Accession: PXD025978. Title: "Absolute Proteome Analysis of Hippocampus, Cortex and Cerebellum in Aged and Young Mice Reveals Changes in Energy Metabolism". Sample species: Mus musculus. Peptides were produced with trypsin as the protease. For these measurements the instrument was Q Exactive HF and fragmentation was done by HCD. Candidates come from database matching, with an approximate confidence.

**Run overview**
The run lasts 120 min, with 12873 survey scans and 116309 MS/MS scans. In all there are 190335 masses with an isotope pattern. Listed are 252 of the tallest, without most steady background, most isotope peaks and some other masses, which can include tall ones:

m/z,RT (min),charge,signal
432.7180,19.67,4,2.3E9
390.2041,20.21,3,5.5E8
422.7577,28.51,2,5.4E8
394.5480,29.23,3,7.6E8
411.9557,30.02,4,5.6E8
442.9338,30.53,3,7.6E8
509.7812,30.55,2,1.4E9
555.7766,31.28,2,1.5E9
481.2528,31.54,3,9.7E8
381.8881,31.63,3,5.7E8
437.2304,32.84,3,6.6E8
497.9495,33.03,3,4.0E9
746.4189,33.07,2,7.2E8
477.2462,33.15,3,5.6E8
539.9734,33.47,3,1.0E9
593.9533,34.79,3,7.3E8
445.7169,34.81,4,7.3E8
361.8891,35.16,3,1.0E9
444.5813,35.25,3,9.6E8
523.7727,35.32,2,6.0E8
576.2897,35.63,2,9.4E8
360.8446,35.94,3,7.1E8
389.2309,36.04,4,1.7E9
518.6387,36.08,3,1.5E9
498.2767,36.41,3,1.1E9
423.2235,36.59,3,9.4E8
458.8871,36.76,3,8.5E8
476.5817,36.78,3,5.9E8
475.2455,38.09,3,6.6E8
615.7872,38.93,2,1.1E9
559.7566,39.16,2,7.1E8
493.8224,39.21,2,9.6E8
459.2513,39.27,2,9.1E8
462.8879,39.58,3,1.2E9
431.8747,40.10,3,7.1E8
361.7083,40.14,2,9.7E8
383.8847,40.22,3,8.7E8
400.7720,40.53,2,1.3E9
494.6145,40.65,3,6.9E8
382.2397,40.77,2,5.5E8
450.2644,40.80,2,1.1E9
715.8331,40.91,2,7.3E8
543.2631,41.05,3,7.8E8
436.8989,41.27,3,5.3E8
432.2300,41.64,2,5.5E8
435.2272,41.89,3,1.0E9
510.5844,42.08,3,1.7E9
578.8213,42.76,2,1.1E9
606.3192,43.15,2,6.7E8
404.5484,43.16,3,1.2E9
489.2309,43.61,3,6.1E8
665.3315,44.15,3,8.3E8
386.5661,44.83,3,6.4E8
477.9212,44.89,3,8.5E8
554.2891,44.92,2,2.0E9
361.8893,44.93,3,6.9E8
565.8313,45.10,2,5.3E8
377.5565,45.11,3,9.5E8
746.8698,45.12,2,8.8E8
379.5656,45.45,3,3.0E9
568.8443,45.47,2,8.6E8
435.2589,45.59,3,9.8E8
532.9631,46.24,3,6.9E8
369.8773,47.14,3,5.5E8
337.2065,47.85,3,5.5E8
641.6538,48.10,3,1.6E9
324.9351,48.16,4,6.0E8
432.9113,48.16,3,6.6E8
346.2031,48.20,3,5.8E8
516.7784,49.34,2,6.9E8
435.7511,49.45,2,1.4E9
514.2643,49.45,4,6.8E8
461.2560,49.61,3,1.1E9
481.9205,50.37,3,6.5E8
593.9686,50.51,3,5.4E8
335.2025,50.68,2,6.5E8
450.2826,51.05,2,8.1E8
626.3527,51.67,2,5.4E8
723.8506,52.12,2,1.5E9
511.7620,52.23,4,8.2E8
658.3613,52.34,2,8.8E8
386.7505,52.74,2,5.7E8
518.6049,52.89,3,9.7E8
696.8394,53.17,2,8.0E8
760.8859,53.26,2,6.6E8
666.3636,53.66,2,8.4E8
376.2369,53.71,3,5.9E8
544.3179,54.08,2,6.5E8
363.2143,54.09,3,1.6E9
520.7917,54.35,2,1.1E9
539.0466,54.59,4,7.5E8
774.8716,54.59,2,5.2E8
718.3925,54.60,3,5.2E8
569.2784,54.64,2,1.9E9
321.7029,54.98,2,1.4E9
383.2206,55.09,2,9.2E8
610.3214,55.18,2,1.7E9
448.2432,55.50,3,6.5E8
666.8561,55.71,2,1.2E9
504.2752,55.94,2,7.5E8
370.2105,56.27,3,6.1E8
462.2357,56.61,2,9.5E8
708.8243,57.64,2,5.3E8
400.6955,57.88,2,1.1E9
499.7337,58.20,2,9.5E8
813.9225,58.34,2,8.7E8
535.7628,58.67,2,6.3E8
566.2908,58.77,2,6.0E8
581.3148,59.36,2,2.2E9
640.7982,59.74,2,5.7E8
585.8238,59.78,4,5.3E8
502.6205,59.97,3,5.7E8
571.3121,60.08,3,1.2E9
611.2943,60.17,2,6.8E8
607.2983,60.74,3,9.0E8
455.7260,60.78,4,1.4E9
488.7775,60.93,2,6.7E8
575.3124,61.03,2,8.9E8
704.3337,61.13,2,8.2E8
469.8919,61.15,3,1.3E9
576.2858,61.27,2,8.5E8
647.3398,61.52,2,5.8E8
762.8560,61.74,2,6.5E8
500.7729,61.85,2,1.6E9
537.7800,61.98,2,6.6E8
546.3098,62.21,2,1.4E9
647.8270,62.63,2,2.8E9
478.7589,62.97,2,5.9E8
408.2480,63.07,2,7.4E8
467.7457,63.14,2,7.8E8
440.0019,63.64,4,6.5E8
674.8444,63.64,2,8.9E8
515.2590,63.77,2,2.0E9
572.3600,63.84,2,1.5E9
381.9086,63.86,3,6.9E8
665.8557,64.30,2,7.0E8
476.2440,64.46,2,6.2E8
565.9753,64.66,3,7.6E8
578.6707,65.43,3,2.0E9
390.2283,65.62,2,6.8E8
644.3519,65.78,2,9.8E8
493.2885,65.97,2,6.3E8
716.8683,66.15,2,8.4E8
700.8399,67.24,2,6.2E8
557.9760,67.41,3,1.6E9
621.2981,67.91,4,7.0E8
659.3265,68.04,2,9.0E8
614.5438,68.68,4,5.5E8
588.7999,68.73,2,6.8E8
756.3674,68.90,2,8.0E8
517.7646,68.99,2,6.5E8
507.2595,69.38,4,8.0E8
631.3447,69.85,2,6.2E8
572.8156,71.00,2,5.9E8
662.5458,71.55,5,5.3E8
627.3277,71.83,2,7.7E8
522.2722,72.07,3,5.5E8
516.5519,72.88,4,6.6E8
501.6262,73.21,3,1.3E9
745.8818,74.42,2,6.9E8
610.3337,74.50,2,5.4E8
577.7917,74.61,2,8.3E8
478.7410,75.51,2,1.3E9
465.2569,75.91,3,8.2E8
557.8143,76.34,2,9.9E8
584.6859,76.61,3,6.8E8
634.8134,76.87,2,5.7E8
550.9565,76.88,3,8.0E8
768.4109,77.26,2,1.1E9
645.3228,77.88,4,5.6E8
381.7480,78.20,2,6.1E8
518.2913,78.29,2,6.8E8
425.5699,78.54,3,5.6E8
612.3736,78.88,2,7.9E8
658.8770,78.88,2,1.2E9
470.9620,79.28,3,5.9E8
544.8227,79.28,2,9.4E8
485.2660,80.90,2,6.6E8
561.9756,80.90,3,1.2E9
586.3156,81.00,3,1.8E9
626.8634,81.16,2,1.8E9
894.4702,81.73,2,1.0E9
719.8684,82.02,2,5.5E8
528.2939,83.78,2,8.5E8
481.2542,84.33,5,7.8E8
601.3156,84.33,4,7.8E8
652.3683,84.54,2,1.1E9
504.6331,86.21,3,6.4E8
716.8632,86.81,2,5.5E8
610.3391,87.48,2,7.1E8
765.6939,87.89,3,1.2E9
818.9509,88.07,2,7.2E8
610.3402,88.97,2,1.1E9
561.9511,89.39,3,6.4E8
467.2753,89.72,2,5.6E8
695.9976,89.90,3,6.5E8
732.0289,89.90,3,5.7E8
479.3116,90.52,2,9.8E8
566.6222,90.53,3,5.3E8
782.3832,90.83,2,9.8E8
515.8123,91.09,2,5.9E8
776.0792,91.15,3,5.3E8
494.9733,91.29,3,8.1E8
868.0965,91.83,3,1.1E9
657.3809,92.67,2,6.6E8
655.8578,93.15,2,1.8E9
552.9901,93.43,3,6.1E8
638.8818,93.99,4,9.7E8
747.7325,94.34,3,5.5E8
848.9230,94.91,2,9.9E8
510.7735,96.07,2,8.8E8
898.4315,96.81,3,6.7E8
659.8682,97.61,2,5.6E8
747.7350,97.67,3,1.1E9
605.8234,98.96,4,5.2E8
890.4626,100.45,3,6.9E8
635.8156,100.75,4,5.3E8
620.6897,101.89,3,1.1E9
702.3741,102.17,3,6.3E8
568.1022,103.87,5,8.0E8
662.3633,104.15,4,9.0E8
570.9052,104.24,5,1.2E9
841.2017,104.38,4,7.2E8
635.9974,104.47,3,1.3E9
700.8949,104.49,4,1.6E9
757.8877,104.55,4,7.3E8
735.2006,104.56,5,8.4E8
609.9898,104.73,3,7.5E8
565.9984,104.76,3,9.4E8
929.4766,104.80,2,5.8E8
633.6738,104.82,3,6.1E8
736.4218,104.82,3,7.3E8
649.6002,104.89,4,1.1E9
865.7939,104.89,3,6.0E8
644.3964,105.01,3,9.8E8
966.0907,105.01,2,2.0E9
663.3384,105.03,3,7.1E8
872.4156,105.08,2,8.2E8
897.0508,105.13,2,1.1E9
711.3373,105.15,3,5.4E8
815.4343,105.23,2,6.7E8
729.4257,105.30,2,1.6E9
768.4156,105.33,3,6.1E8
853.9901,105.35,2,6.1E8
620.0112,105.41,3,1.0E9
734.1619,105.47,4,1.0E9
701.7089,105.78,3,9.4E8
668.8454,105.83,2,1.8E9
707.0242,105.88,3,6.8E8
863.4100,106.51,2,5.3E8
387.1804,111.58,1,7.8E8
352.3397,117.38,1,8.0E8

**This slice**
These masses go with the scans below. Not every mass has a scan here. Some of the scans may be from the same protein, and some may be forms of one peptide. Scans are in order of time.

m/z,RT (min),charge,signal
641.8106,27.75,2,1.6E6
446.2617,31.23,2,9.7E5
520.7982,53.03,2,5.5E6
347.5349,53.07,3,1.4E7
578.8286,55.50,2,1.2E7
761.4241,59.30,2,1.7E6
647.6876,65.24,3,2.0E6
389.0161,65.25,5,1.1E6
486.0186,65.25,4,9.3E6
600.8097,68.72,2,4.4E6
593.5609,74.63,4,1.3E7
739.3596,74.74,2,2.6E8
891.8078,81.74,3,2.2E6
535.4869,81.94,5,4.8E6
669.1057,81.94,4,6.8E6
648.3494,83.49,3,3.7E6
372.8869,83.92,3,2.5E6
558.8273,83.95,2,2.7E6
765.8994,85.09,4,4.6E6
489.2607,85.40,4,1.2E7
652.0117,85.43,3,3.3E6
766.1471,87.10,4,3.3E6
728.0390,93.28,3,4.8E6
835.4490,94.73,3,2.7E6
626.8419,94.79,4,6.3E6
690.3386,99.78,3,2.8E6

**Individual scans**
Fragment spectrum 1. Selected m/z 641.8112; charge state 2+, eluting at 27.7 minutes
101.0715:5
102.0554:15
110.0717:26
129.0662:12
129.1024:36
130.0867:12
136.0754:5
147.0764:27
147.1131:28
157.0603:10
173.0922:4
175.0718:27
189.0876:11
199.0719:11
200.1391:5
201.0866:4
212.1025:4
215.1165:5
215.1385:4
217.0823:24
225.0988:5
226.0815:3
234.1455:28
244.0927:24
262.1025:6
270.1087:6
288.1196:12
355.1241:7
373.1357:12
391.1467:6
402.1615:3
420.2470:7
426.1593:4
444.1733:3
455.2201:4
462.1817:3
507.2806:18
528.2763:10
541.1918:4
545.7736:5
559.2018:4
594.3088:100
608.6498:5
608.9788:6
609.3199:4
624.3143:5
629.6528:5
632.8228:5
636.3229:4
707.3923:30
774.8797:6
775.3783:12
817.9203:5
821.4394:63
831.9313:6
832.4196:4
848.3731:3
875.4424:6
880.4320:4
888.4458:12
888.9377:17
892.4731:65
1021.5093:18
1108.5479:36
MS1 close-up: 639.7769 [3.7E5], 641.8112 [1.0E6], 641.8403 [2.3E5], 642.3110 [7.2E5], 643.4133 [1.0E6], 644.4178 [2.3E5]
Ranked matches:
- SSSEANISSSVSK, firm, 99%
From: CDKN2A-interacting protein (Cdkn2aip, Q8BI72)
Identified fragments:
ion	m/z
y6+	594.3088
y9+	892.4731
y8+	821.4394
y11+	1108.5479
y1-H2O+	129.1024
y7+	707.3923
y1+	147.1131
y2+	234.1455
a2+	147.0764
b2+	175.0718
int. SE	217.0823
b3-H2O+	244.0927
y5+	507.2806
y10+	1021.5093
immonium E	102.0554
y1-NH3+	130.0867
int. SEA	288.1196
b4-H2O+	373.1357
int. SE-H2O	199.0719
int. SE-CO	189.0876
b2-H2O+	157.0603
y4+	420.2470
y9-NH3+	875.4424
b4+	391.1467
int. SEA-H2O	270.1087
b3+	262.1025
y11-H2O++	545.7736
int. EA	201.0866
b6-NH3+	559.2018
int. EA-CO	173.0922
b5+	462.1817
b5-H2O+	444.1733
int. SEAN	402.1615

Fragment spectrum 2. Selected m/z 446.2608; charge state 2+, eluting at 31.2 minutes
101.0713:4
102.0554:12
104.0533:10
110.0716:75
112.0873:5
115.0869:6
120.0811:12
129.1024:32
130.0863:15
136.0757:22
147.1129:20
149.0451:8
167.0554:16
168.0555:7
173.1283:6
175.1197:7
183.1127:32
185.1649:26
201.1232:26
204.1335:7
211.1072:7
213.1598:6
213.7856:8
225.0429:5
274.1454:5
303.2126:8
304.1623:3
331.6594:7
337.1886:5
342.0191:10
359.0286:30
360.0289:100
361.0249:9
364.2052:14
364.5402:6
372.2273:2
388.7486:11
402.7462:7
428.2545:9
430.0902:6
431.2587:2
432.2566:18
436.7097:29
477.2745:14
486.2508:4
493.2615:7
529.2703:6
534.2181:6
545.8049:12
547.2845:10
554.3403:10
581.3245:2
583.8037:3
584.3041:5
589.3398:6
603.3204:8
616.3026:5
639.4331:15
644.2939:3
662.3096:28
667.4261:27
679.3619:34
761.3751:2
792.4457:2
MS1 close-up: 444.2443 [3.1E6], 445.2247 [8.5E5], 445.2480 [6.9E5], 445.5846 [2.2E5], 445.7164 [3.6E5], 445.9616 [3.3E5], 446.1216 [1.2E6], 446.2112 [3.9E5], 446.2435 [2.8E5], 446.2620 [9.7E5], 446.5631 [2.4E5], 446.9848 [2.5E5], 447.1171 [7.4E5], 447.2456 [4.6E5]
Ranked matches:
- VISVSTGTK, fair, 70%
From: Double-stranded RNA-specific editase 1 (Adarb1, Q91ZS8), if the peptide is right
Identified fragments:
ion	m/z
y7+	679.3619
y1-H2O+	129.1024
a2+	185.1649
y1+	147.1129
y1-NH3+	130.0863
y5+	493.2615
b2+	213.1598
y8+	792.4457

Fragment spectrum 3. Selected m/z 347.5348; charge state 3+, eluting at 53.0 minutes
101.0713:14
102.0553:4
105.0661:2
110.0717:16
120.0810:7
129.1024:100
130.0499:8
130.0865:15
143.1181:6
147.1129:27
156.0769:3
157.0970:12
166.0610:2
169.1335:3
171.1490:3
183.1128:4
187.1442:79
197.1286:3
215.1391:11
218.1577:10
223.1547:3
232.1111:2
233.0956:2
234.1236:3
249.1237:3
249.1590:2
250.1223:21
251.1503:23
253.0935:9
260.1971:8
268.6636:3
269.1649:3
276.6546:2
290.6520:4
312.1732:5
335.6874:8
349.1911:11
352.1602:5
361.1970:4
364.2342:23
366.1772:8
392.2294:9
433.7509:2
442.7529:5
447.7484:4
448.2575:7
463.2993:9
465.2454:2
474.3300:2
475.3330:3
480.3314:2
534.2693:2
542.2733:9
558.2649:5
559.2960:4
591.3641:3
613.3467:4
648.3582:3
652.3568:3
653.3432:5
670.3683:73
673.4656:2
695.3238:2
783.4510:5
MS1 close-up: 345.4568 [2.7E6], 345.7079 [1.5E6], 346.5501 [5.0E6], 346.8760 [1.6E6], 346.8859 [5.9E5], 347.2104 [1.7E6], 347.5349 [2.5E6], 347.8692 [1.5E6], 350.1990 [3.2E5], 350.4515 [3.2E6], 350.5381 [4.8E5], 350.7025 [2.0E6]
Ranked matches:
- GVTLGFRYK, firm, 99%
From: Large ribosomal subunit protein uL6 (Rpl9, P51410)
Identified fragments:
ion	m/z
a2+	129.1024
int. TL-CO	187.1442
y5+	670.3683
y1+	147.1129
y1-NH3+	130.0865
b2+	157.0970
int. TL	215.1391
y6++	392.2294
y5++	335.6874
immonium F	120.0810
y6+	783.4510
y7++	442.7529
y5-NH3+	653.3432
y4+	613.3467
b8++	447.7484
int. GFR	361.1970
int. TL-H2O	197.1286
y7-H2O++	433.7509

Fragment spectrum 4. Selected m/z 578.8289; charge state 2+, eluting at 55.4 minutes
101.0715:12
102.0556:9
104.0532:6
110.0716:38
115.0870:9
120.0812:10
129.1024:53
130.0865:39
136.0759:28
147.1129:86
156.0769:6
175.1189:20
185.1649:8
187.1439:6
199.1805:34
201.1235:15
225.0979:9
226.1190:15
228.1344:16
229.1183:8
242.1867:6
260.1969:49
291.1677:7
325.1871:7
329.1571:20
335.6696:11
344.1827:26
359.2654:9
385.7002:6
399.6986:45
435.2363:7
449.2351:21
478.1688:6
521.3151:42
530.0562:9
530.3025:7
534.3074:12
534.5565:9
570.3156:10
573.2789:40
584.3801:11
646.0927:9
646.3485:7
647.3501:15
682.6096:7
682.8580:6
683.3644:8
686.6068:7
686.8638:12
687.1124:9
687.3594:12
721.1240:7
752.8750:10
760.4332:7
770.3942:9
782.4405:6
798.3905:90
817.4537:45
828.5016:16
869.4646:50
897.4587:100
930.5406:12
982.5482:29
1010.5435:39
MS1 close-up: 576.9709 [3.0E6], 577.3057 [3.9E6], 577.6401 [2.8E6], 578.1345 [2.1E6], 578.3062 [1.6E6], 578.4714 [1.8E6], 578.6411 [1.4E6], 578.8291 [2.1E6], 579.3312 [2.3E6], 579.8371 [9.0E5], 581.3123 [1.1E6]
Ranked matches: unknown

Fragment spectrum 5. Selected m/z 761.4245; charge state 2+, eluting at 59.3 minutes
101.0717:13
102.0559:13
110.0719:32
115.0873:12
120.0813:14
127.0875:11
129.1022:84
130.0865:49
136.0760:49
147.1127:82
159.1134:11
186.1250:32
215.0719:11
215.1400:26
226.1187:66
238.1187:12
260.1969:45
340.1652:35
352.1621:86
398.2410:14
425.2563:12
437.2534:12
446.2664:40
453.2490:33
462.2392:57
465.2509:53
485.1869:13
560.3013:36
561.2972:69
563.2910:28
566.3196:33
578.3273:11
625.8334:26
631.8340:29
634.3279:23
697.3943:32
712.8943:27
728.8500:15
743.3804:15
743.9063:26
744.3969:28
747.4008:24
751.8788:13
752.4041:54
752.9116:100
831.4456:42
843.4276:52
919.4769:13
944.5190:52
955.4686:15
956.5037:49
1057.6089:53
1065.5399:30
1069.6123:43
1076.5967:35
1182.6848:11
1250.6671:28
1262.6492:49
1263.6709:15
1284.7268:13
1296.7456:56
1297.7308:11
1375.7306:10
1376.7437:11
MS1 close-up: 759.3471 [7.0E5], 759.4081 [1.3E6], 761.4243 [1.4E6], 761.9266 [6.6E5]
Ranked matches: no reliable match

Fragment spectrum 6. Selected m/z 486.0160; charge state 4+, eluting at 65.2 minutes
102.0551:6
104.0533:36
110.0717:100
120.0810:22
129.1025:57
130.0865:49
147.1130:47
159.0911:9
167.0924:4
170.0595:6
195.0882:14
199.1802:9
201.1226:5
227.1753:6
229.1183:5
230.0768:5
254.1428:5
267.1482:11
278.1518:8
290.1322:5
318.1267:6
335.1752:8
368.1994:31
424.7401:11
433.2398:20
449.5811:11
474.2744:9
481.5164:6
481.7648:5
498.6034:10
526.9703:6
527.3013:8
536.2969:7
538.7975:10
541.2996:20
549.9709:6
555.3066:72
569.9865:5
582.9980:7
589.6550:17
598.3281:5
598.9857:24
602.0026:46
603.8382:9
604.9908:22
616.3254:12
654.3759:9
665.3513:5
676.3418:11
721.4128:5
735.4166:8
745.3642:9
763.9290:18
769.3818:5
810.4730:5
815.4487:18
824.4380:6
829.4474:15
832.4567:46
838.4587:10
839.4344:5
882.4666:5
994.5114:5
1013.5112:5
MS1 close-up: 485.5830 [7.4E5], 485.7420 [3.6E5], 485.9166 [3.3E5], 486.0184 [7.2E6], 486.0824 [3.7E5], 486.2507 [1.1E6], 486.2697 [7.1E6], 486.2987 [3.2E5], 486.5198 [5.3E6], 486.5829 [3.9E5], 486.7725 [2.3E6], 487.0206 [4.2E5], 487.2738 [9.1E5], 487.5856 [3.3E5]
Ranked matches:
- HGVGRIDIVENRFIGMK, good, 90%
From: Argininosuccinate synthase (Ass1, P16460)
Identified fragments:
ion	m/z
immonium H	110.0717
b15+++	555.3066
y1-H2O+	129.1025
y1-NH3+	130.0865
y1+	147.1130
b15++	832.4567
y16+++	602.0026
immonium M	104.0533
b7++	368.1994
b16+++	598.9857
immonium F	120.0810
y7++	433.2398
y14-H2O++	815.4487
b2+	195.0882
b8++	424.7401
b12+++	449.5811
b10++	538.7975
b13+++	498.6034
b9++	474.2744
y10++	603.8382
y3+	335.1752
y2+	278.1518
b14+++	536.2969
y15+++	582.9980
immonium E	102.0551
parent-H2O++++	481.5164
y14+++	549.9709
b5++	254.1428
parent-NH3++++	481.7648
b12-NH3++	665.3513
int. ID-CO	201.1226
int. ID	229.1183
y8+	994.5114
a2+	167.0924

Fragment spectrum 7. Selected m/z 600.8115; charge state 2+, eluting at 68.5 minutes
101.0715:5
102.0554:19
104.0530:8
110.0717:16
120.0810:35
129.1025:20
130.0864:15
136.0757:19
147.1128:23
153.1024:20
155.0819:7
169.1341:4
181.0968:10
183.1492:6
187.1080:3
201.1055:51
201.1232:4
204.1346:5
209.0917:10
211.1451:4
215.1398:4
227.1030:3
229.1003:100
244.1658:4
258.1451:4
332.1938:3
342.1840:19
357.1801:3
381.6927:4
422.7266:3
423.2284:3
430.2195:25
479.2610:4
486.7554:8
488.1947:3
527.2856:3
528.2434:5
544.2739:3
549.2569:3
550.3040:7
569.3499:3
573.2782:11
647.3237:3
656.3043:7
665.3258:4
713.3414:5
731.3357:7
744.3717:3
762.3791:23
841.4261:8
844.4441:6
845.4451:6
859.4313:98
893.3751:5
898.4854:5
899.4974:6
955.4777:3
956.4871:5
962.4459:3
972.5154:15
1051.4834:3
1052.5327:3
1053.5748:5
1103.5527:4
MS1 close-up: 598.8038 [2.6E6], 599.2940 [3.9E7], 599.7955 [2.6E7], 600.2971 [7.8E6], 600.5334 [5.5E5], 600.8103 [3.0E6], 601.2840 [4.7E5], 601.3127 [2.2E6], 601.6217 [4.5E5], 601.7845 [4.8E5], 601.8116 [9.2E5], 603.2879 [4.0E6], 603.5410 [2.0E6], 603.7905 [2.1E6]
Ranked matches:
- PMLPPDAFQGK, firm, 99%
From: 2,4-dienoyl-CoA reductase [(3E)-enoyl-CoA-producing], mitochondrial (Decr1, Q9CQ62)
Identified fragments:
ion	m/z
b2+	229.1003
y8+	859.4313
a2+	201.1055
immonium F	120.0810
y8++	430.2195
y1+	147.1128
y7+	762.3791
y1-H2O+	129.1025
b3+	342.1840
y9+	972.5154
y1-NH3+	130.0864
immonium M	104.0530
y8-H2O+	841.4261
int. PPDAFQ	656.3043
y5+	550.3040
int. LP-CO	183.1492
int. PPDAF	528.2434
y2+	204.1346
immonium Q	101.0715
y7++	381.6927
y10+	1103.5527
y6+	665.3258
int. LP	211.1451
y4+	479.2610
y3+	332.1938
y2-NH3+	187.1080
y7-H2O+	744.3717

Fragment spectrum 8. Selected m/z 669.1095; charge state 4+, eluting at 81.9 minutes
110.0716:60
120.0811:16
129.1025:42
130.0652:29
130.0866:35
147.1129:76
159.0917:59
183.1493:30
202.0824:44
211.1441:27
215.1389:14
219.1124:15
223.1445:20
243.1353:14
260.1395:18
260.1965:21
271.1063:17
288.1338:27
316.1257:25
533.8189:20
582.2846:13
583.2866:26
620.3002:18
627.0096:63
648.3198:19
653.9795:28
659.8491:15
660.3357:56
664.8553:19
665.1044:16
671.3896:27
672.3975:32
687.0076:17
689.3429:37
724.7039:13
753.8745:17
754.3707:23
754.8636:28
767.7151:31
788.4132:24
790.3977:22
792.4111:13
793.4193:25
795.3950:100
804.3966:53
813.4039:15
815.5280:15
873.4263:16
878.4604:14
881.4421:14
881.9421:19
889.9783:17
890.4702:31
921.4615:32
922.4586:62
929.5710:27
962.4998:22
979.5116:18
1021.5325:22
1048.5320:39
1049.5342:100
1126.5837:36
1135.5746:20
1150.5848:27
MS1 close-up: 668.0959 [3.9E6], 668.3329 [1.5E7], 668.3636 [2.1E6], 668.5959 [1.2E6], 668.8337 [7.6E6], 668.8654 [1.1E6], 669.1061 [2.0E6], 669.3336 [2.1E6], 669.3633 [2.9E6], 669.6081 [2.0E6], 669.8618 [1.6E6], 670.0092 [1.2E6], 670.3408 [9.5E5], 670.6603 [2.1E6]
Ranked matches:
- VHAIRCDVRDPDMVHNTVLELIK, good, 90%
From: 2,4-dienoyl-CoA reductase [(3E)-enoyl-CoA-producing], mitochondrial (Decr1, Q9CQ62)
Identified fragments:
ion	m/z
b7+	795.3950
y1+	147.1129
y16+++	627.0096
immonium H	110.0716
b14++	804.3966
y1-H2O+	129.1025
b12++	689.3429
y1-NH3+	130.0866
b20+++	767.7151
y15++	890.4702
b17+++	653.9795
b13++	754.8636
y8+	929.5710
y2+	260.1965
y9++	533.8189
parent-NH3++++	664.8553
b16+++	620.3002
b18+++	687.0076
parent-NH3++++ isotope	665.1044
y7+	815.5280
b19+++	724.7039
b15+++	582.2846

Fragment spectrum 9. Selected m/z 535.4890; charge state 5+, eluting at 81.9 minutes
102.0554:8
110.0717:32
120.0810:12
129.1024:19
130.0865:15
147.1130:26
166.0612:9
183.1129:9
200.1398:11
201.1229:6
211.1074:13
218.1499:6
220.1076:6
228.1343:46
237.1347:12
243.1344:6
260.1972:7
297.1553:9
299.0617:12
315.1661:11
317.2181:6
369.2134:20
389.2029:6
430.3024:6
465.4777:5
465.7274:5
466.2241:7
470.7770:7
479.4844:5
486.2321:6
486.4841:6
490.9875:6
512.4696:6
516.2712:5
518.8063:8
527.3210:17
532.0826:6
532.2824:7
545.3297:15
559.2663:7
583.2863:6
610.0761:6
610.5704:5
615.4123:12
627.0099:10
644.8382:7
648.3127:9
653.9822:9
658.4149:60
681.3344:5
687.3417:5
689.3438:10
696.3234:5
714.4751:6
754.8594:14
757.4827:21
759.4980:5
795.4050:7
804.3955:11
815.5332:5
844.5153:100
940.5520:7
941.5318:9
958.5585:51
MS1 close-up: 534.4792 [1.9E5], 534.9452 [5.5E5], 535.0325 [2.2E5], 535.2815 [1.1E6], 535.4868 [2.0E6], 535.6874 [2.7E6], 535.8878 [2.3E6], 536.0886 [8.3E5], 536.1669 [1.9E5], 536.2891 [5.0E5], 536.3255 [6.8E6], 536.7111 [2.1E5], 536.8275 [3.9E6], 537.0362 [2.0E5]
The same neutral mass as scan 8, in a different charge state and at about the same time. The peaks in common include scan 8's b12++, b13++, b14++, b17+++, y1+, y2+, y7+ and y16+++.
Ranked matches:
- VHAIRCDVRDPDMVHNTVLELIK, good, 90%
From: 2,4-dienoyl-CoA reductase [(3E)-enoyl-CoA-producing], mitochondrial (Decr1, Q9CQ62)
Identified fragments:
ion	m/z
immonium H	110.0717
y1+	147.1130
y1-H2O+	129.1024
y1-NH3+	130.0865
b13++	754.8594
b2+	237.1347
y5+	615.4123
b14++	804.3955
b12++	689.3438
y16+++	627.0099
b17+++	653.9822
immonium E	102.0554
parent-NH3^5 isotope	532.2824
y2+	260.1972
b10+++	389.2029
y6+	714.4751
parent-NH3^5	532.0826
int. DVRD	486.2321
y7+	815.5332
Likely co-fragmented peptide: INSVLDIVAK, 2+, precursor 536.33. Ions: y2+ 218.1499, b2+ 228.1343, b3+ 315.1661, y3+ 317.2181, y4+ 430.3024, b5+ 527.3210, y5+ 545.3297, y6+ 658.4149, y7+ 757.4827, y8+ 844.5153, y9+ 958.5585

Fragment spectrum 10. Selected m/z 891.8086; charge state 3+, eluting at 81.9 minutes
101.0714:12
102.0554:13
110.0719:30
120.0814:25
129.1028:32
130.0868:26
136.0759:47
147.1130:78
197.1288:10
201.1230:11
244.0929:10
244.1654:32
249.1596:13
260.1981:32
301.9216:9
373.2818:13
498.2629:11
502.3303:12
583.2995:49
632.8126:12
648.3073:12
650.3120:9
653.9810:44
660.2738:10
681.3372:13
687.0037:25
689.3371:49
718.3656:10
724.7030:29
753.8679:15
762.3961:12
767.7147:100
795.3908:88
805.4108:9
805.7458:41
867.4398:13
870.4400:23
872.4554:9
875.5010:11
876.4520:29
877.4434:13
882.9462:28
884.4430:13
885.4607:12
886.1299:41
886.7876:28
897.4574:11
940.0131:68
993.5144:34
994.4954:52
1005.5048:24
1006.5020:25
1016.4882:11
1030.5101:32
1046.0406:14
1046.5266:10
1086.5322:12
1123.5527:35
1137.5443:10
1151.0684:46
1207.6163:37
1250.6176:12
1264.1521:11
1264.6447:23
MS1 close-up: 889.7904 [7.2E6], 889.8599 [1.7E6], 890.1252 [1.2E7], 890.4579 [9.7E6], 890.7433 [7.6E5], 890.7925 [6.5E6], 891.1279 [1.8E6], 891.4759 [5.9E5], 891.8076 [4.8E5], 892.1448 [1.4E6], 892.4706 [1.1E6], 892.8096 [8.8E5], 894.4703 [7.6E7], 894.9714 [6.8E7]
Same neutral mass as scan 9, in a different charge state and at about the same time. Recurring here: that scan's b12++, y1+ and y2+.
Ranked matches:
- VHAIRCDVRDPDMVHNTVLELIK, good, 90%
From: 2,4-dienoyl-CoA reductase [(3E)-enoyl-CoA-producing], mitochondrial (Decr1, Q9CQ62)
Identified fragments:
ion	m/z
b7+	795.3908
y1+	147.1130
y16++	940.0131
b10++	583.2995
b12++	689.3371
b20++	1151.0684
parent-NH3+++	886.1299
b21++	1207.6163
y1-H2O+	129.1028
y2+	260.1981
immonium H	110.0719
b8-H2O+	876.4520
y1-NH3+	130.0868
b22++ isotope	1264.6447
b8-NH3+	877.4434
y3+	373.2818
immonium E	102.0554
y4+	502.3303
b19++	1086.5322
b22++	1264.1521

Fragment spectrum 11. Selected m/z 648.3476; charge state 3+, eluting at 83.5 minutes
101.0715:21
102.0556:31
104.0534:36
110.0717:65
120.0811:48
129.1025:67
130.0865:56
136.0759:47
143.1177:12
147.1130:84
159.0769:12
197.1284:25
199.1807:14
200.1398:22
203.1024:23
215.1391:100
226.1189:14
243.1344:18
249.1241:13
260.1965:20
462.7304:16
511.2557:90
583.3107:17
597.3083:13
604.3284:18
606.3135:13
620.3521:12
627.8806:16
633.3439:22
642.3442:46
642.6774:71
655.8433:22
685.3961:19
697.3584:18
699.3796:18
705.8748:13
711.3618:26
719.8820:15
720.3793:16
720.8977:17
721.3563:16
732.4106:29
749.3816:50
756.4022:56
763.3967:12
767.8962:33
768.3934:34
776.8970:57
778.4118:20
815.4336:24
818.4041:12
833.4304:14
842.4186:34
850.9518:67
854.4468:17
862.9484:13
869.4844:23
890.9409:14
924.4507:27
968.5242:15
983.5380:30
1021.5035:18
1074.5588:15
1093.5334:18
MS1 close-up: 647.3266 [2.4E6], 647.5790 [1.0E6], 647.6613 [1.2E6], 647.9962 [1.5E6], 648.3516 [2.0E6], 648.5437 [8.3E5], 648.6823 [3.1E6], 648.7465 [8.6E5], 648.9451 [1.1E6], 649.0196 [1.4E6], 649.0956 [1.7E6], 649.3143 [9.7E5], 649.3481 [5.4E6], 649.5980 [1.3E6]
Ranked matches:
- ELATVRTICSHVQNMIK, firm, 99%
From: Large ribosomal subunit protein uL6 (Rpl9, P51410)
Identified fragments:
ion	m/z
a2+	215.1391
y1+	147.1130
parent-NH3+++	642.6774
y15++	850.9518
y1-H2O+	129.1025
immonium H	110.0717
b14++	776.8970
y1-NH3+	130.0865
y13-NH3++	756.4022
parent-H2O+++	642.3442
immonium M	104.0534
b14-NH3++	768.3934
b15++	842.4186
b14-H2O++	767.8962
a1+	102.0556
y6+	732.4106
b13-NH3++	711.3618
y14++	815.4336
b12++	655.8433
y5+	633.3439
immonium Q	101.0715
y2+	260.1965
b2+	243.1344
b13++ isotope	720.3793
b13++	719.8820
b10+	1074.5588
b11++	606.3135
b11-H2O++	597.3083

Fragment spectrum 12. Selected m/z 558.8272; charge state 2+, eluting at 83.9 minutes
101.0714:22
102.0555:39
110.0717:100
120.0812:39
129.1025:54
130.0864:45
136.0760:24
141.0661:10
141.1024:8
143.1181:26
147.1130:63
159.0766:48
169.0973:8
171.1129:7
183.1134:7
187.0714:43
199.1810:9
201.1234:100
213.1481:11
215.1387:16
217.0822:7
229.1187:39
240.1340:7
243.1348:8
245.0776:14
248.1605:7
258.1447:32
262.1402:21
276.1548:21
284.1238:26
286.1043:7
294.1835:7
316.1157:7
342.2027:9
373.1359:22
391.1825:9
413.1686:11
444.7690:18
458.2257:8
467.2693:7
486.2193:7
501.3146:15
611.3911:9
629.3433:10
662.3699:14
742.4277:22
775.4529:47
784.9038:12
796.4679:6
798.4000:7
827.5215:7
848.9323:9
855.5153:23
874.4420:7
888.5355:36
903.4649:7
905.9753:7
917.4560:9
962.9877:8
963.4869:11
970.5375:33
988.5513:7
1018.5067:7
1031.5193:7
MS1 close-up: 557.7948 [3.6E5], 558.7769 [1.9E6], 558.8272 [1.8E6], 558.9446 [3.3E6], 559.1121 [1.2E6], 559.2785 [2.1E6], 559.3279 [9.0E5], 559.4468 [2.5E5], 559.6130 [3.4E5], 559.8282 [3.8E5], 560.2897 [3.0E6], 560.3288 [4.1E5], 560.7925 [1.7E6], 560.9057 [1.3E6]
Ranked matches:
- DLILRMLDK, firm, 99%
From: Calcium/calmodulin-dependent protein kinase kinase 1 (Camkk1, Q8VBY2)
Identified fragments:
ion	m/z
a2+	201.1234
y1+	147.1130
y1-H2O+	129.1025
y6+	775.4529
y1-NH3+	130.0864
b2+	229.1187
y7+	888.5355
b8+	970.5375
b7+	855.5153
b6+	742.4277
y2+	262.1402
y7++	444.7690
y8++	501.3146
y5+	662.3699
b3+	342.2027
b5+	611.3911
a7+	827.5215

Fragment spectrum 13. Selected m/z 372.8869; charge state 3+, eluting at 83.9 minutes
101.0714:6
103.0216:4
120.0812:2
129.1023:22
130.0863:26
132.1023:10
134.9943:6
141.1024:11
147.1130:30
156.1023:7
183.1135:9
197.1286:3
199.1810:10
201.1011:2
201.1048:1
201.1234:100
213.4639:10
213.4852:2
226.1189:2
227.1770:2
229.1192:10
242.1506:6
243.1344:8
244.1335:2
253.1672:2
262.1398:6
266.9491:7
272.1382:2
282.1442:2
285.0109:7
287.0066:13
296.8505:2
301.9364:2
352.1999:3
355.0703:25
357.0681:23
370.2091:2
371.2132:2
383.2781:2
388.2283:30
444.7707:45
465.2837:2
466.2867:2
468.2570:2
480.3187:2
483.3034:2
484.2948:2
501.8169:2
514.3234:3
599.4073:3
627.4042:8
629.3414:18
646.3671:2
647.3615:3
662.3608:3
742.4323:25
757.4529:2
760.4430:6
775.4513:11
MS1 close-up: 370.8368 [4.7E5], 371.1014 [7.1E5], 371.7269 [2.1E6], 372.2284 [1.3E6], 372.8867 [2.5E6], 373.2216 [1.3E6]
Same neutral mass as scan 12, at another charge and at about the same time. Shared peaks include that scan's b2+, b6+, y1+, y2+, y5+, y6+ and y7++.
Ranked matches:
- DLILRMLDK, firm, 99%
From: Calcium/calmodulin-dependent protein kinase kinase 1 (Camkk1, Q8VBY2)
Identified fragments:
ion	m/z
a2+	201.1234
y7++	444.7707
y1+	147.1130
y6++	388.2283
y1-NH3+	130.0863
b6+	742.4323
y1-H2O+	129.1023
y6+	775.4513
b2+	229.1192
int. LI-CO	199.1810
y2+	262.1398
y5+	662.3608
int. ILR	383.2781
int. LI	227.1770
y7+++	296.8505

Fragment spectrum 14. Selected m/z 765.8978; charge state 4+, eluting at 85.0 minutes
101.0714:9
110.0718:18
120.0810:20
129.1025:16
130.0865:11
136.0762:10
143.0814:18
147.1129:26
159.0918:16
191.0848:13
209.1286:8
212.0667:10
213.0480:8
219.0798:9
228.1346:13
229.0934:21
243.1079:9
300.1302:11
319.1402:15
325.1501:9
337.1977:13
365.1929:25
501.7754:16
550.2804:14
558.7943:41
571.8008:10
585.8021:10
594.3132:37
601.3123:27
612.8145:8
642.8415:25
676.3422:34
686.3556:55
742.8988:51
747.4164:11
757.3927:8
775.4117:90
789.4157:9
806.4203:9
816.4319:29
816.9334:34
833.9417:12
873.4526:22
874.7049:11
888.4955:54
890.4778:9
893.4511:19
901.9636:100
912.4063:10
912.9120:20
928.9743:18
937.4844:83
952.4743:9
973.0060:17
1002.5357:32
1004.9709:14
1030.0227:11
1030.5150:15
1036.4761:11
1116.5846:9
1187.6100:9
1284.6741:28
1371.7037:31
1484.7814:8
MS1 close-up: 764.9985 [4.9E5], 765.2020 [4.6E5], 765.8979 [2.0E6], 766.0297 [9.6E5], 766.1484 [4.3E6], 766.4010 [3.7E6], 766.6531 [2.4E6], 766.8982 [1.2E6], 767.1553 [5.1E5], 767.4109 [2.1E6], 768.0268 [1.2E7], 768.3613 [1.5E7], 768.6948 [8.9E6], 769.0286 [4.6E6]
Ranked matches:
- VAGHPDVVINNAAGNFISPSERLTPNGWK, firm, 99%
From: 2,4-dienoyl-CoA reductase [(3E)-enoyl-CoA-producing], mitochondrial (Decr1, Q9CQ62)
Identified fragments:
ion	m/z
y16++	901.9636
b8+	775.4117
b19++	937.4844
y12++	686.3556
b9+	888.4955
y13++	742.8988
b11++	558.7943
b12++	594.3132
b7+	676.3422
y14++ isotope	816.9334
b10+	1002.5357
y12+	1371.7037
y14++	816.4319
y11+	1284.6741
y5+	601.3123
y1+	147.1129
b4+	365.1929
y11++	642.8415
y15++	873.4526
int. NN	229.0934
immonium F	120.0810
y16-NH3++	893.4511
immonium H	110.0718
int. AA	143.0814
b19-NH3++	928.9743
y18++	973.0060
immonium W	159.0918
y1-H2O+	129.1025
b10++	501.7754
int. GNF	319.1402
b11-NH3++	550.2804
b3+	228.1346
a4+	337.1977
int. NNA	300.1302
y1-NH3+	130.0865
a8+	747.4164
y19++	1030.0227
b12-NH3++	585.8021
b11+	1116.5846
int. AGN	243.1079
b12+	1187.6100
y13+	1484.7814

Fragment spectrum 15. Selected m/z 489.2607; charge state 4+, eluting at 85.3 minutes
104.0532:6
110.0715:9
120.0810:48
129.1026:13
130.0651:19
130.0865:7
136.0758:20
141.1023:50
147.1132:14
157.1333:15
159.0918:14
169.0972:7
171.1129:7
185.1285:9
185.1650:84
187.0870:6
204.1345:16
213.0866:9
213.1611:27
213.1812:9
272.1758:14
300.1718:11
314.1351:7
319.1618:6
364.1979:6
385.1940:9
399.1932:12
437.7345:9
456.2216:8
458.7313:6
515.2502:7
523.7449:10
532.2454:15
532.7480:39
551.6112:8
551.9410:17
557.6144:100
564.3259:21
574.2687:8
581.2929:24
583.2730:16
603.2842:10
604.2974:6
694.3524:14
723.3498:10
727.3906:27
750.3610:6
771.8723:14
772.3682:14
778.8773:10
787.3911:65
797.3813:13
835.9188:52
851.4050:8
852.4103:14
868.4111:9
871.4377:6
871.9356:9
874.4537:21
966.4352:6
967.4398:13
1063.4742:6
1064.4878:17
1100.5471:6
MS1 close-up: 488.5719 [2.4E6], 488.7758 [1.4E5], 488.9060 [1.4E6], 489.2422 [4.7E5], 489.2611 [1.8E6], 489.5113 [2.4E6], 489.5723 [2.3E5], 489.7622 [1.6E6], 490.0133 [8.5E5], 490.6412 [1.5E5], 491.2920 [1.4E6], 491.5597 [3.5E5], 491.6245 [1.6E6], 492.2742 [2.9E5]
Ranked matches:
- VIAPWRMPEFYNRFK, firm, 99%
From: Argininosuccinate synthase (Ass1, P16460)
Identified fragments:
ion	m/z
y12+++	557.6144
a2+	185.1650
y11++	787.3911
y12++	835.9188
int. AP-CO	141.1023
immonium F	120.0810
y5+	727.3906
b2+	213.1611
y13+++	581.2929
y6+	874.4537
y4+	564.3259
immonium Y	136.0758
int. IA-CO	157.1333
immonium W	159.0918
y1+	147.1132
y10++	694.3524
int. PWRMPE	797.3813
y1-H2O+	129.1026
y11-NH3++	778.8773
y13++ isotope	871.9356
y6++	437.7345
int. IA	185.1285
y1-NH3+	130.0865
int. AP	169.0972
y13++	871.4377
y8+	1100.5471
immonium M	104.0532
y5++	364.1979

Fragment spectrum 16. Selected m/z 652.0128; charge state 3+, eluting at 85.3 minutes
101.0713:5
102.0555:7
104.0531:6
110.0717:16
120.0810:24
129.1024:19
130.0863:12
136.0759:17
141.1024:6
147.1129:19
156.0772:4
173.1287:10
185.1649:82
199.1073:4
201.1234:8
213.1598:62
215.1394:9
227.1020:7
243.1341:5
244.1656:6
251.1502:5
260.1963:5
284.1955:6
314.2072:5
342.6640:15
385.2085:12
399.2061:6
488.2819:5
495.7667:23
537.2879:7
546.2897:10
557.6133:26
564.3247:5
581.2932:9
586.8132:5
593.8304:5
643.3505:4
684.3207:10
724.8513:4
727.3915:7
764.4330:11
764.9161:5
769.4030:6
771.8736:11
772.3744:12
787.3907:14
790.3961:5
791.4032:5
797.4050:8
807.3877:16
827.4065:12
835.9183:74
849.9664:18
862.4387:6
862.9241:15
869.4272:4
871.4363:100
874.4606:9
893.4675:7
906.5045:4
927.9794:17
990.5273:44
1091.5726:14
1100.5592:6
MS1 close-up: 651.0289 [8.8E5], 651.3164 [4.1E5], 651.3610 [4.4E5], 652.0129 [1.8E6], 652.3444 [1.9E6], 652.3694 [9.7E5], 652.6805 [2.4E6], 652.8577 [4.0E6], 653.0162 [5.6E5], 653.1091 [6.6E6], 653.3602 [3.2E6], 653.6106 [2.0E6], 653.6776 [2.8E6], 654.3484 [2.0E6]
The same neutral mass as scan 15, at another charge and at about the same time. Recurring here: that scan's y5+, y6+, y8+, y11++, y12++, y12+++, y13++ and y13+++.
Ranked matches:
- VIAPWRMPEFYNRFK, firm, 99%
From: Argininosuccinate synthase (Ass1, P16460)
Identified fragments:
ion	m/z
y13++	871.4363
a2+	185.1649
y12++	835.9183
b2+	213.1598
y12+++	557.6133
immonium F	120.0810
y1+	147.1129
y1-H2O+	129.1024
immonium Y	136.0759
y14++	927.9794
y13-NH3++	862.9241
y11++	787.3907
y12-NH3++	827.4065
y1-NH3+	130.0863
y13+++	581.2932
y6+	874.4606
y5+	727.3915
immonium E	102.0555
int. PE	227.1020
y13-H2O++	862.4387
y8+	1100.5592
b3+	284.1955
immonium M	104.0531
y4+	564.3247
int. PE-CO	199.1073

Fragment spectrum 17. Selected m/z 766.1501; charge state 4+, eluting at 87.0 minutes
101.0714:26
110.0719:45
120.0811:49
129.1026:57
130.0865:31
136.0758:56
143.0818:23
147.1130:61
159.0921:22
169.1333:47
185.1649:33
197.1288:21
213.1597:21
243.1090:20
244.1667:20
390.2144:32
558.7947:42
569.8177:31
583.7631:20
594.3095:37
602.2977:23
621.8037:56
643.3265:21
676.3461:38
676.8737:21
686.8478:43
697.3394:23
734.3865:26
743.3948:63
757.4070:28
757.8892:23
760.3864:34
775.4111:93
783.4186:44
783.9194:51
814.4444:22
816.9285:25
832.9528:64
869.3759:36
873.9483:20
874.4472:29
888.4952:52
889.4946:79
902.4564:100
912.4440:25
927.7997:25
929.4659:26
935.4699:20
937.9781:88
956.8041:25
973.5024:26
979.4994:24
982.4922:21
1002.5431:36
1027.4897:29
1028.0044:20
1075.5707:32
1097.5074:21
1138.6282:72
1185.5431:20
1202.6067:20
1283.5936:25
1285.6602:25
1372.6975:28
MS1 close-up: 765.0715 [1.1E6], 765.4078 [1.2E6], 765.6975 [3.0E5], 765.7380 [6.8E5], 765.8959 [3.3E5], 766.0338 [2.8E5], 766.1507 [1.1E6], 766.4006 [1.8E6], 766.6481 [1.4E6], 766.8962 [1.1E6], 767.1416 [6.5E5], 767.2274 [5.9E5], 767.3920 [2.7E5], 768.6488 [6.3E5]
Against scan 14, the neutral mass is about 1.01 Da heavier. The peaks in common include scan 14's b7+, b8+, b9+, b10+, b11++, b12++ and y1+. Shifted by that mass, divided by the ion's charge: that scan's y11+ to 1285.6602, y12+ to 1372.6975, y12++ to 686.8478, y13++ to 743.3948, y14++ to 816.9285.
Ranked matches:
- VAGHPDVVINNAAGNFISPSERLTPN[+0.9840]GWK, good, 90%
From: 2,4-dienoyl-CoA reductase [(3E)-enoyl-CoA-producing], mitochondrial (Decr1, Q9CQ62)
Identified fragments:
ion	m/z
y16++	902.4564
b8+	775.4111
y17++	937.9781
y13++	743.3948
y1+	147.1130
y1-H2O+	129.1026
b9+	888.4952
immonium F	120.0811
immonium H	110.0719
y12++	686.8478
b11++	558.7947
b7+	676.3461
b12++	594.3095
b10+	1002.5431
int. VI-CO	185.1649
y3+	390.2144
y1-NH3+	130.0865
y15++ isotope	874.4472
b8-H2O+	757.4070
y12+	1372.6975
y17-NH3++	929.4659
y13-H2O++	734.3865
y18++	973.5024
y11+	1285.6602
y14++	816.9285
int. AA	143.0818
y5+	602.2977
immonium W	159.0921
int. VI	213.1597
y11++	643.3265
int. AGN	243.1090
y15++	873.9483

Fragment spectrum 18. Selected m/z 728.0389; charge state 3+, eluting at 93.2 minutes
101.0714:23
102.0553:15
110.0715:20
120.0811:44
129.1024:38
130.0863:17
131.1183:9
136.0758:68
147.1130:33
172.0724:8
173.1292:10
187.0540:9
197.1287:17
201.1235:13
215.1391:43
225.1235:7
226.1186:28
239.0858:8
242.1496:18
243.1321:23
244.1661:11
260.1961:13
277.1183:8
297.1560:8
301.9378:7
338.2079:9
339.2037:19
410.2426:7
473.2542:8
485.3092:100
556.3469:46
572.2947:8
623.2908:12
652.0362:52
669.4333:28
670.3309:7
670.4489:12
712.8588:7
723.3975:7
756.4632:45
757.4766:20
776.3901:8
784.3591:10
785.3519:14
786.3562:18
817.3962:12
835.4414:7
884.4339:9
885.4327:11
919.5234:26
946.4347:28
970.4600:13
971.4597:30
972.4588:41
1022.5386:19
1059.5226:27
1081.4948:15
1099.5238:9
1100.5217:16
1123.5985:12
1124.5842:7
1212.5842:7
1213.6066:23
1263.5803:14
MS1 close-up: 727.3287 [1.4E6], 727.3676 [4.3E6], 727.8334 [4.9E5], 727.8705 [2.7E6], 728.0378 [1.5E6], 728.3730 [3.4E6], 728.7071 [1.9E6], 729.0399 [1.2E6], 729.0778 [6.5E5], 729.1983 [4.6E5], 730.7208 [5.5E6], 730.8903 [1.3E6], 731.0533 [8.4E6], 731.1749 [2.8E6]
Ranked matches:
- GNDQVRFELTCYSLAPQIK, firm, 99%
From: Argininosuccinate synthase (Ass1, P16460)
Identified fragments:
ion	m/z
y4+	485.3092
immonium Y	136.0758
y5+	556.3469
y7+	756.4632
immonium F	120.0811
int. LT	215.1391
y1-H2O+	129.1024
y1+	147.1130
int. PQ	226.1186
b8+	946.4347
y6+	669.4333
b9+	1059.5226
y8+	919.5234
immonium Q	101.0714
int. EL	243.1321
y9+	1022.5386
int. PQI	339.2037
int. QI	242.1496
y1-NH3+	130.0863
int. LT-H2O	197.1287
immonium E	102.0553
b11+	1263.5803
int. SL	201.1235
y2+	260.1961
b11-H2O++	623.2908
b7+	817.3962
int. SL-CO	173.1292
b2+	172.0724
int. FE	277.1183
int. APQ	297.1560
b6+	670.3309
int. LAPQ	410.2426
int. EL-H2O	225.1235

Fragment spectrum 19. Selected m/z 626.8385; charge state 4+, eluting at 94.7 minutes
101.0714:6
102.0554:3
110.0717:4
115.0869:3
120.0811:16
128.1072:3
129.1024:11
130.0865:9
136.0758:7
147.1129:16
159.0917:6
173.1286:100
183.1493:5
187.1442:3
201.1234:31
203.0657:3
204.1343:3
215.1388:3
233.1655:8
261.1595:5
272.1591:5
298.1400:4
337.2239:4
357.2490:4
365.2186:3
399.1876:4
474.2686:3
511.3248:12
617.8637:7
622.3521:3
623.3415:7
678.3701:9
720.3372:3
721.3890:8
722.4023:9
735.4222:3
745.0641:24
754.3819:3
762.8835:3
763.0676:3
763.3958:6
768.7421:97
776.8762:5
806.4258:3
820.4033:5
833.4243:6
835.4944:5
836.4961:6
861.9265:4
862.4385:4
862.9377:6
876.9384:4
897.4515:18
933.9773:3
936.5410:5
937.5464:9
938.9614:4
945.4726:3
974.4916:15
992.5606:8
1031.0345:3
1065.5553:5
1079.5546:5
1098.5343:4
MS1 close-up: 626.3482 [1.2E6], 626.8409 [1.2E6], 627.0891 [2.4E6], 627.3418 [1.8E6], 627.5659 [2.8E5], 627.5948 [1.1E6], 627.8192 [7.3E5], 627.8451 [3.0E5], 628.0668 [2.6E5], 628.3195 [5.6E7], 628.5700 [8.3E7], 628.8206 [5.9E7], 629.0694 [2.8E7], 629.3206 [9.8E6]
Ranked matches:
- SLAAEWGRYGMRFNIIQPGPIK, good, 90%
From: 2,4-dienoyl-CoA reductase [(3E)-enoyl-CoA-producing], mitochondrial (Decr1, Q9CQ62)
Identified fragments:
ion	m/z
a2+	173.1286
y20+++	768.7421
b2+	201.1234
y19+++	745.0641
immonium F	120.0811
y1+	147.1129
y5+	511.3248
y1-H2O+	129.1024
y1-NH3+	130.0865
y17+++	678.3701
y18+++	721.3890
immonium Y	136.0758
immonium Q	101.0714
immonium W	159.0917
b14++	820.4033
b3+	272.1591
b15++	876.9384
y3+	357.2490
y6-NH3+	622.3521
immonium E	102.0554
int. PGPI	365.2186

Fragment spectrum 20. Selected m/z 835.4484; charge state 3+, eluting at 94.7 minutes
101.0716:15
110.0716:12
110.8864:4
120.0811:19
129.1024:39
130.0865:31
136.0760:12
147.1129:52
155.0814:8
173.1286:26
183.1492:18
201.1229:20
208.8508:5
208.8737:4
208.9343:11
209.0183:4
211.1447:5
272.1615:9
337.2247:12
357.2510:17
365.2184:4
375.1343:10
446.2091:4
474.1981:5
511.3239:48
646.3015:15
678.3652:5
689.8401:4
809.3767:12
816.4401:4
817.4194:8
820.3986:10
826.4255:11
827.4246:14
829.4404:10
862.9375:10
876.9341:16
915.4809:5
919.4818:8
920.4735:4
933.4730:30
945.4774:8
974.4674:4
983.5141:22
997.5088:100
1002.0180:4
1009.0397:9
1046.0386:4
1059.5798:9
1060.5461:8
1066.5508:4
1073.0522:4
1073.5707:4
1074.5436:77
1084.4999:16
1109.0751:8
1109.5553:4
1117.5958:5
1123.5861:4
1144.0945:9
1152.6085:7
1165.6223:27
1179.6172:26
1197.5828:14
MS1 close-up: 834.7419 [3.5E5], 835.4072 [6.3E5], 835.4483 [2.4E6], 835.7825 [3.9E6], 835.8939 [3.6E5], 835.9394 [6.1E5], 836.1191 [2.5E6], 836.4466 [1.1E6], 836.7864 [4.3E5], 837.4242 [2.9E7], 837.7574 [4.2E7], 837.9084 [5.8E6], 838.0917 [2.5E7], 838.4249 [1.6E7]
The same neutral mass as scan 19, in a different charge state and at about the same time. The peaks in common include that scan's b2+, b3+, b14++, b15++, y1+, y3+ and y5+.
Ranked matches:
- SLAAEWGRYGMRFNIIQPGPIK, good, 90%
From: 2,4-dienoyl-CoA reductase [(3E)-enoyl-CoA-producing], mitochondrial (Decr1, Q9CQ62)
Identified fragments:
ion	m/z
b17++	997.5088
b19++	1074.5436
y1+	147.1129
y5+	511.3239
y1-H2O+	129.1024
y1-NH3+	130.0865
b16++	933.4730
a2+	173.1286
b21++	1179.6172
b2+	201.1229
immonium F	120.0811
int. PI-CO	183.1492
y3+	357.2510
b15++	876.9341
immonium Q	101.0716
immonium Y	136.0760
b14++	820.3986
parent-H2O+++	829.4404
b3+	272.1615
y20-NH3++	1144.0945
int. PG	155.0814
y20++	1152.6085
int. PI	211.1447
b18++	1046.0386
y18-NH3++	1073.0522
int. PGPI	365.2184
b12++	689.8401

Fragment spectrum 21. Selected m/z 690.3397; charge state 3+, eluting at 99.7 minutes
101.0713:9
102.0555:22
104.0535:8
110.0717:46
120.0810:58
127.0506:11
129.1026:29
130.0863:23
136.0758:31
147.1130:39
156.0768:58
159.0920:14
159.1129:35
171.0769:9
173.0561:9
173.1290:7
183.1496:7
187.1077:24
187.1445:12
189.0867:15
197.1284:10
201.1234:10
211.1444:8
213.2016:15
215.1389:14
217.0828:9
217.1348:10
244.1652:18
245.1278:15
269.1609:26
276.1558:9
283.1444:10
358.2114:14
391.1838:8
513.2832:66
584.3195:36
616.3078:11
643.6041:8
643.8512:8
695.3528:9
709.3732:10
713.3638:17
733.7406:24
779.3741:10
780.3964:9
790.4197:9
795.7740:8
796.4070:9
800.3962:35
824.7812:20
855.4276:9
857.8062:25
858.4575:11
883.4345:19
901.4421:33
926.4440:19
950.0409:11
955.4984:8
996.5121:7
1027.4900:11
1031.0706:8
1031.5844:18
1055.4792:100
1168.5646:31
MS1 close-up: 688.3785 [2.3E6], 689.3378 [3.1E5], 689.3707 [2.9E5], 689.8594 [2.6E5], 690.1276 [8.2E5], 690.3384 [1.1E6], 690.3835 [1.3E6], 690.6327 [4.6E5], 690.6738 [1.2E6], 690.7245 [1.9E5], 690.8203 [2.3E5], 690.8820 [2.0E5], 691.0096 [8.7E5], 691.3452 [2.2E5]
Ranked matches:
- GDSSIRYFEITSEAPFLH, firm, 99%
From: Coronin-1A (Coro1a, O89053)
Identified fragments:
ion	m/z
b9+	1055.4792
y4+	513.2832
immonium F	120.0810
y1+	156.0768
immonium H	110.0717
y5+	584.3195
y7+	800.3962
y8+	901.4421
b10+	1168.5646
immonium Y	136.0758
y2+	269.1609
immonium E	102.0555
b8+	926.4440
y8-H2O+	883.4345
y6+	713.3638
int. PF	245.1278
int. TS	189.0867
int. PFL	358.2114
int. IT	215.1389
int. IT-CO	187.1445
b6+	616.3078
a9+	1027.4900
b7+	779.3741
int. PF-CO	217.1348
int. IT-H2O	197.1284
int. SI	201.1234
y6-H2O+	695.3528
int. SE	217.0828
b2+	173.0561
int. TS-H2O	171.0769
y13-H2O++	796.4070
int. SI-CO	173.1290
y9-H2O+	996.5121

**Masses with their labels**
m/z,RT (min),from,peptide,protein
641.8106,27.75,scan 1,SSSEANISSSVSK,Cdkn2aip
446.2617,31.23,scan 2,VISVSTGTK (uncertain),"Adarb1, if the peptide is right"
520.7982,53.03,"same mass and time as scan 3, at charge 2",GVTLGFRYK,Rpl9
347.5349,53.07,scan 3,GVTLGFRYK,Rpl9
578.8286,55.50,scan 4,unknown,-
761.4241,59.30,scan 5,unknown,-
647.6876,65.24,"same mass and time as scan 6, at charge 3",HGVGRIDIVENRFIGMK,Ass1
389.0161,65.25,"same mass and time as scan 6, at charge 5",HGVGRIDIVENRFIGMK,Ass1
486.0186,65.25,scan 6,HGVGRIDIVENRFIGMK,Ass1
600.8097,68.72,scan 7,PMLPPDAFQGK,Decr1
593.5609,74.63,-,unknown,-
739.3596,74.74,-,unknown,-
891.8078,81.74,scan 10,VHAIRCDVRDPDMVHNTVLELIK,Decr1
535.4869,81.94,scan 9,VHAIRCDVRDPDMVHNTVLELIK,Decr1
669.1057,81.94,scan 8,VHAIRCDVRDPDMVHNTVLELIK,Decr1
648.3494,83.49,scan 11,ELATVRTICSHVQNMIK,Rpl9
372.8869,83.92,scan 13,DLILRMLDK,Camkk1
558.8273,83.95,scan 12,DLILRMLDK,Camkk1
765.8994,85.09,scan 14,VAGHPDVVINNAAGNFISPSERLTPNGWK,Decr1
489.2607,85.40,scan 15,VIAPWRMPEFYNRFK,Ass1
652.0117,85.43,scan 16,VIAPWRMPEFYNRFK,Ass1
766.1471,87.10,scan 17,VAGHPDVVINNAAGNFISPSERLTPN[+0.9840]GWK,Decr1
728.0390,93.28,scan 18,GNDQVRFELTCYSLAPQIK,Ass1
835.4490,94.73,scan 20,SLAAEWGRYGMRFNIIQPGPIK,Decr1
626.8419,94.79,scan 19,SLAAEWGRYGMRFNIIQPGPIK,Decr1
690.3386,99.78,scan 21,GDSSIRYFEITSEAPFLH,Coro1a

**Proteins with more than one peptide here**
- Scans 3 and 11: 2 peptides of Large ribosomal subunit protein uL6 (Rpl9, P51410). These scans cover residues 66-91 of its 192 residues.
- Scans 6, 15, 16 and 18: 3 peptides of Argininosuccinate synthase (Ass1, P16460). These scans cover residues 122-155 and 261-277 of its 412 residues.
- Scans 7, 8, 9, 10, 14, 17, 19 and 20: 4 peptides of 2,4-dienoyl-CoA reductase [(3E)-enoyl-CoA-producing], mitochondrial (Decr1, Q9CQ62). These scans cover residues 50-60, 111-162 and 223-244 of its 335 residues.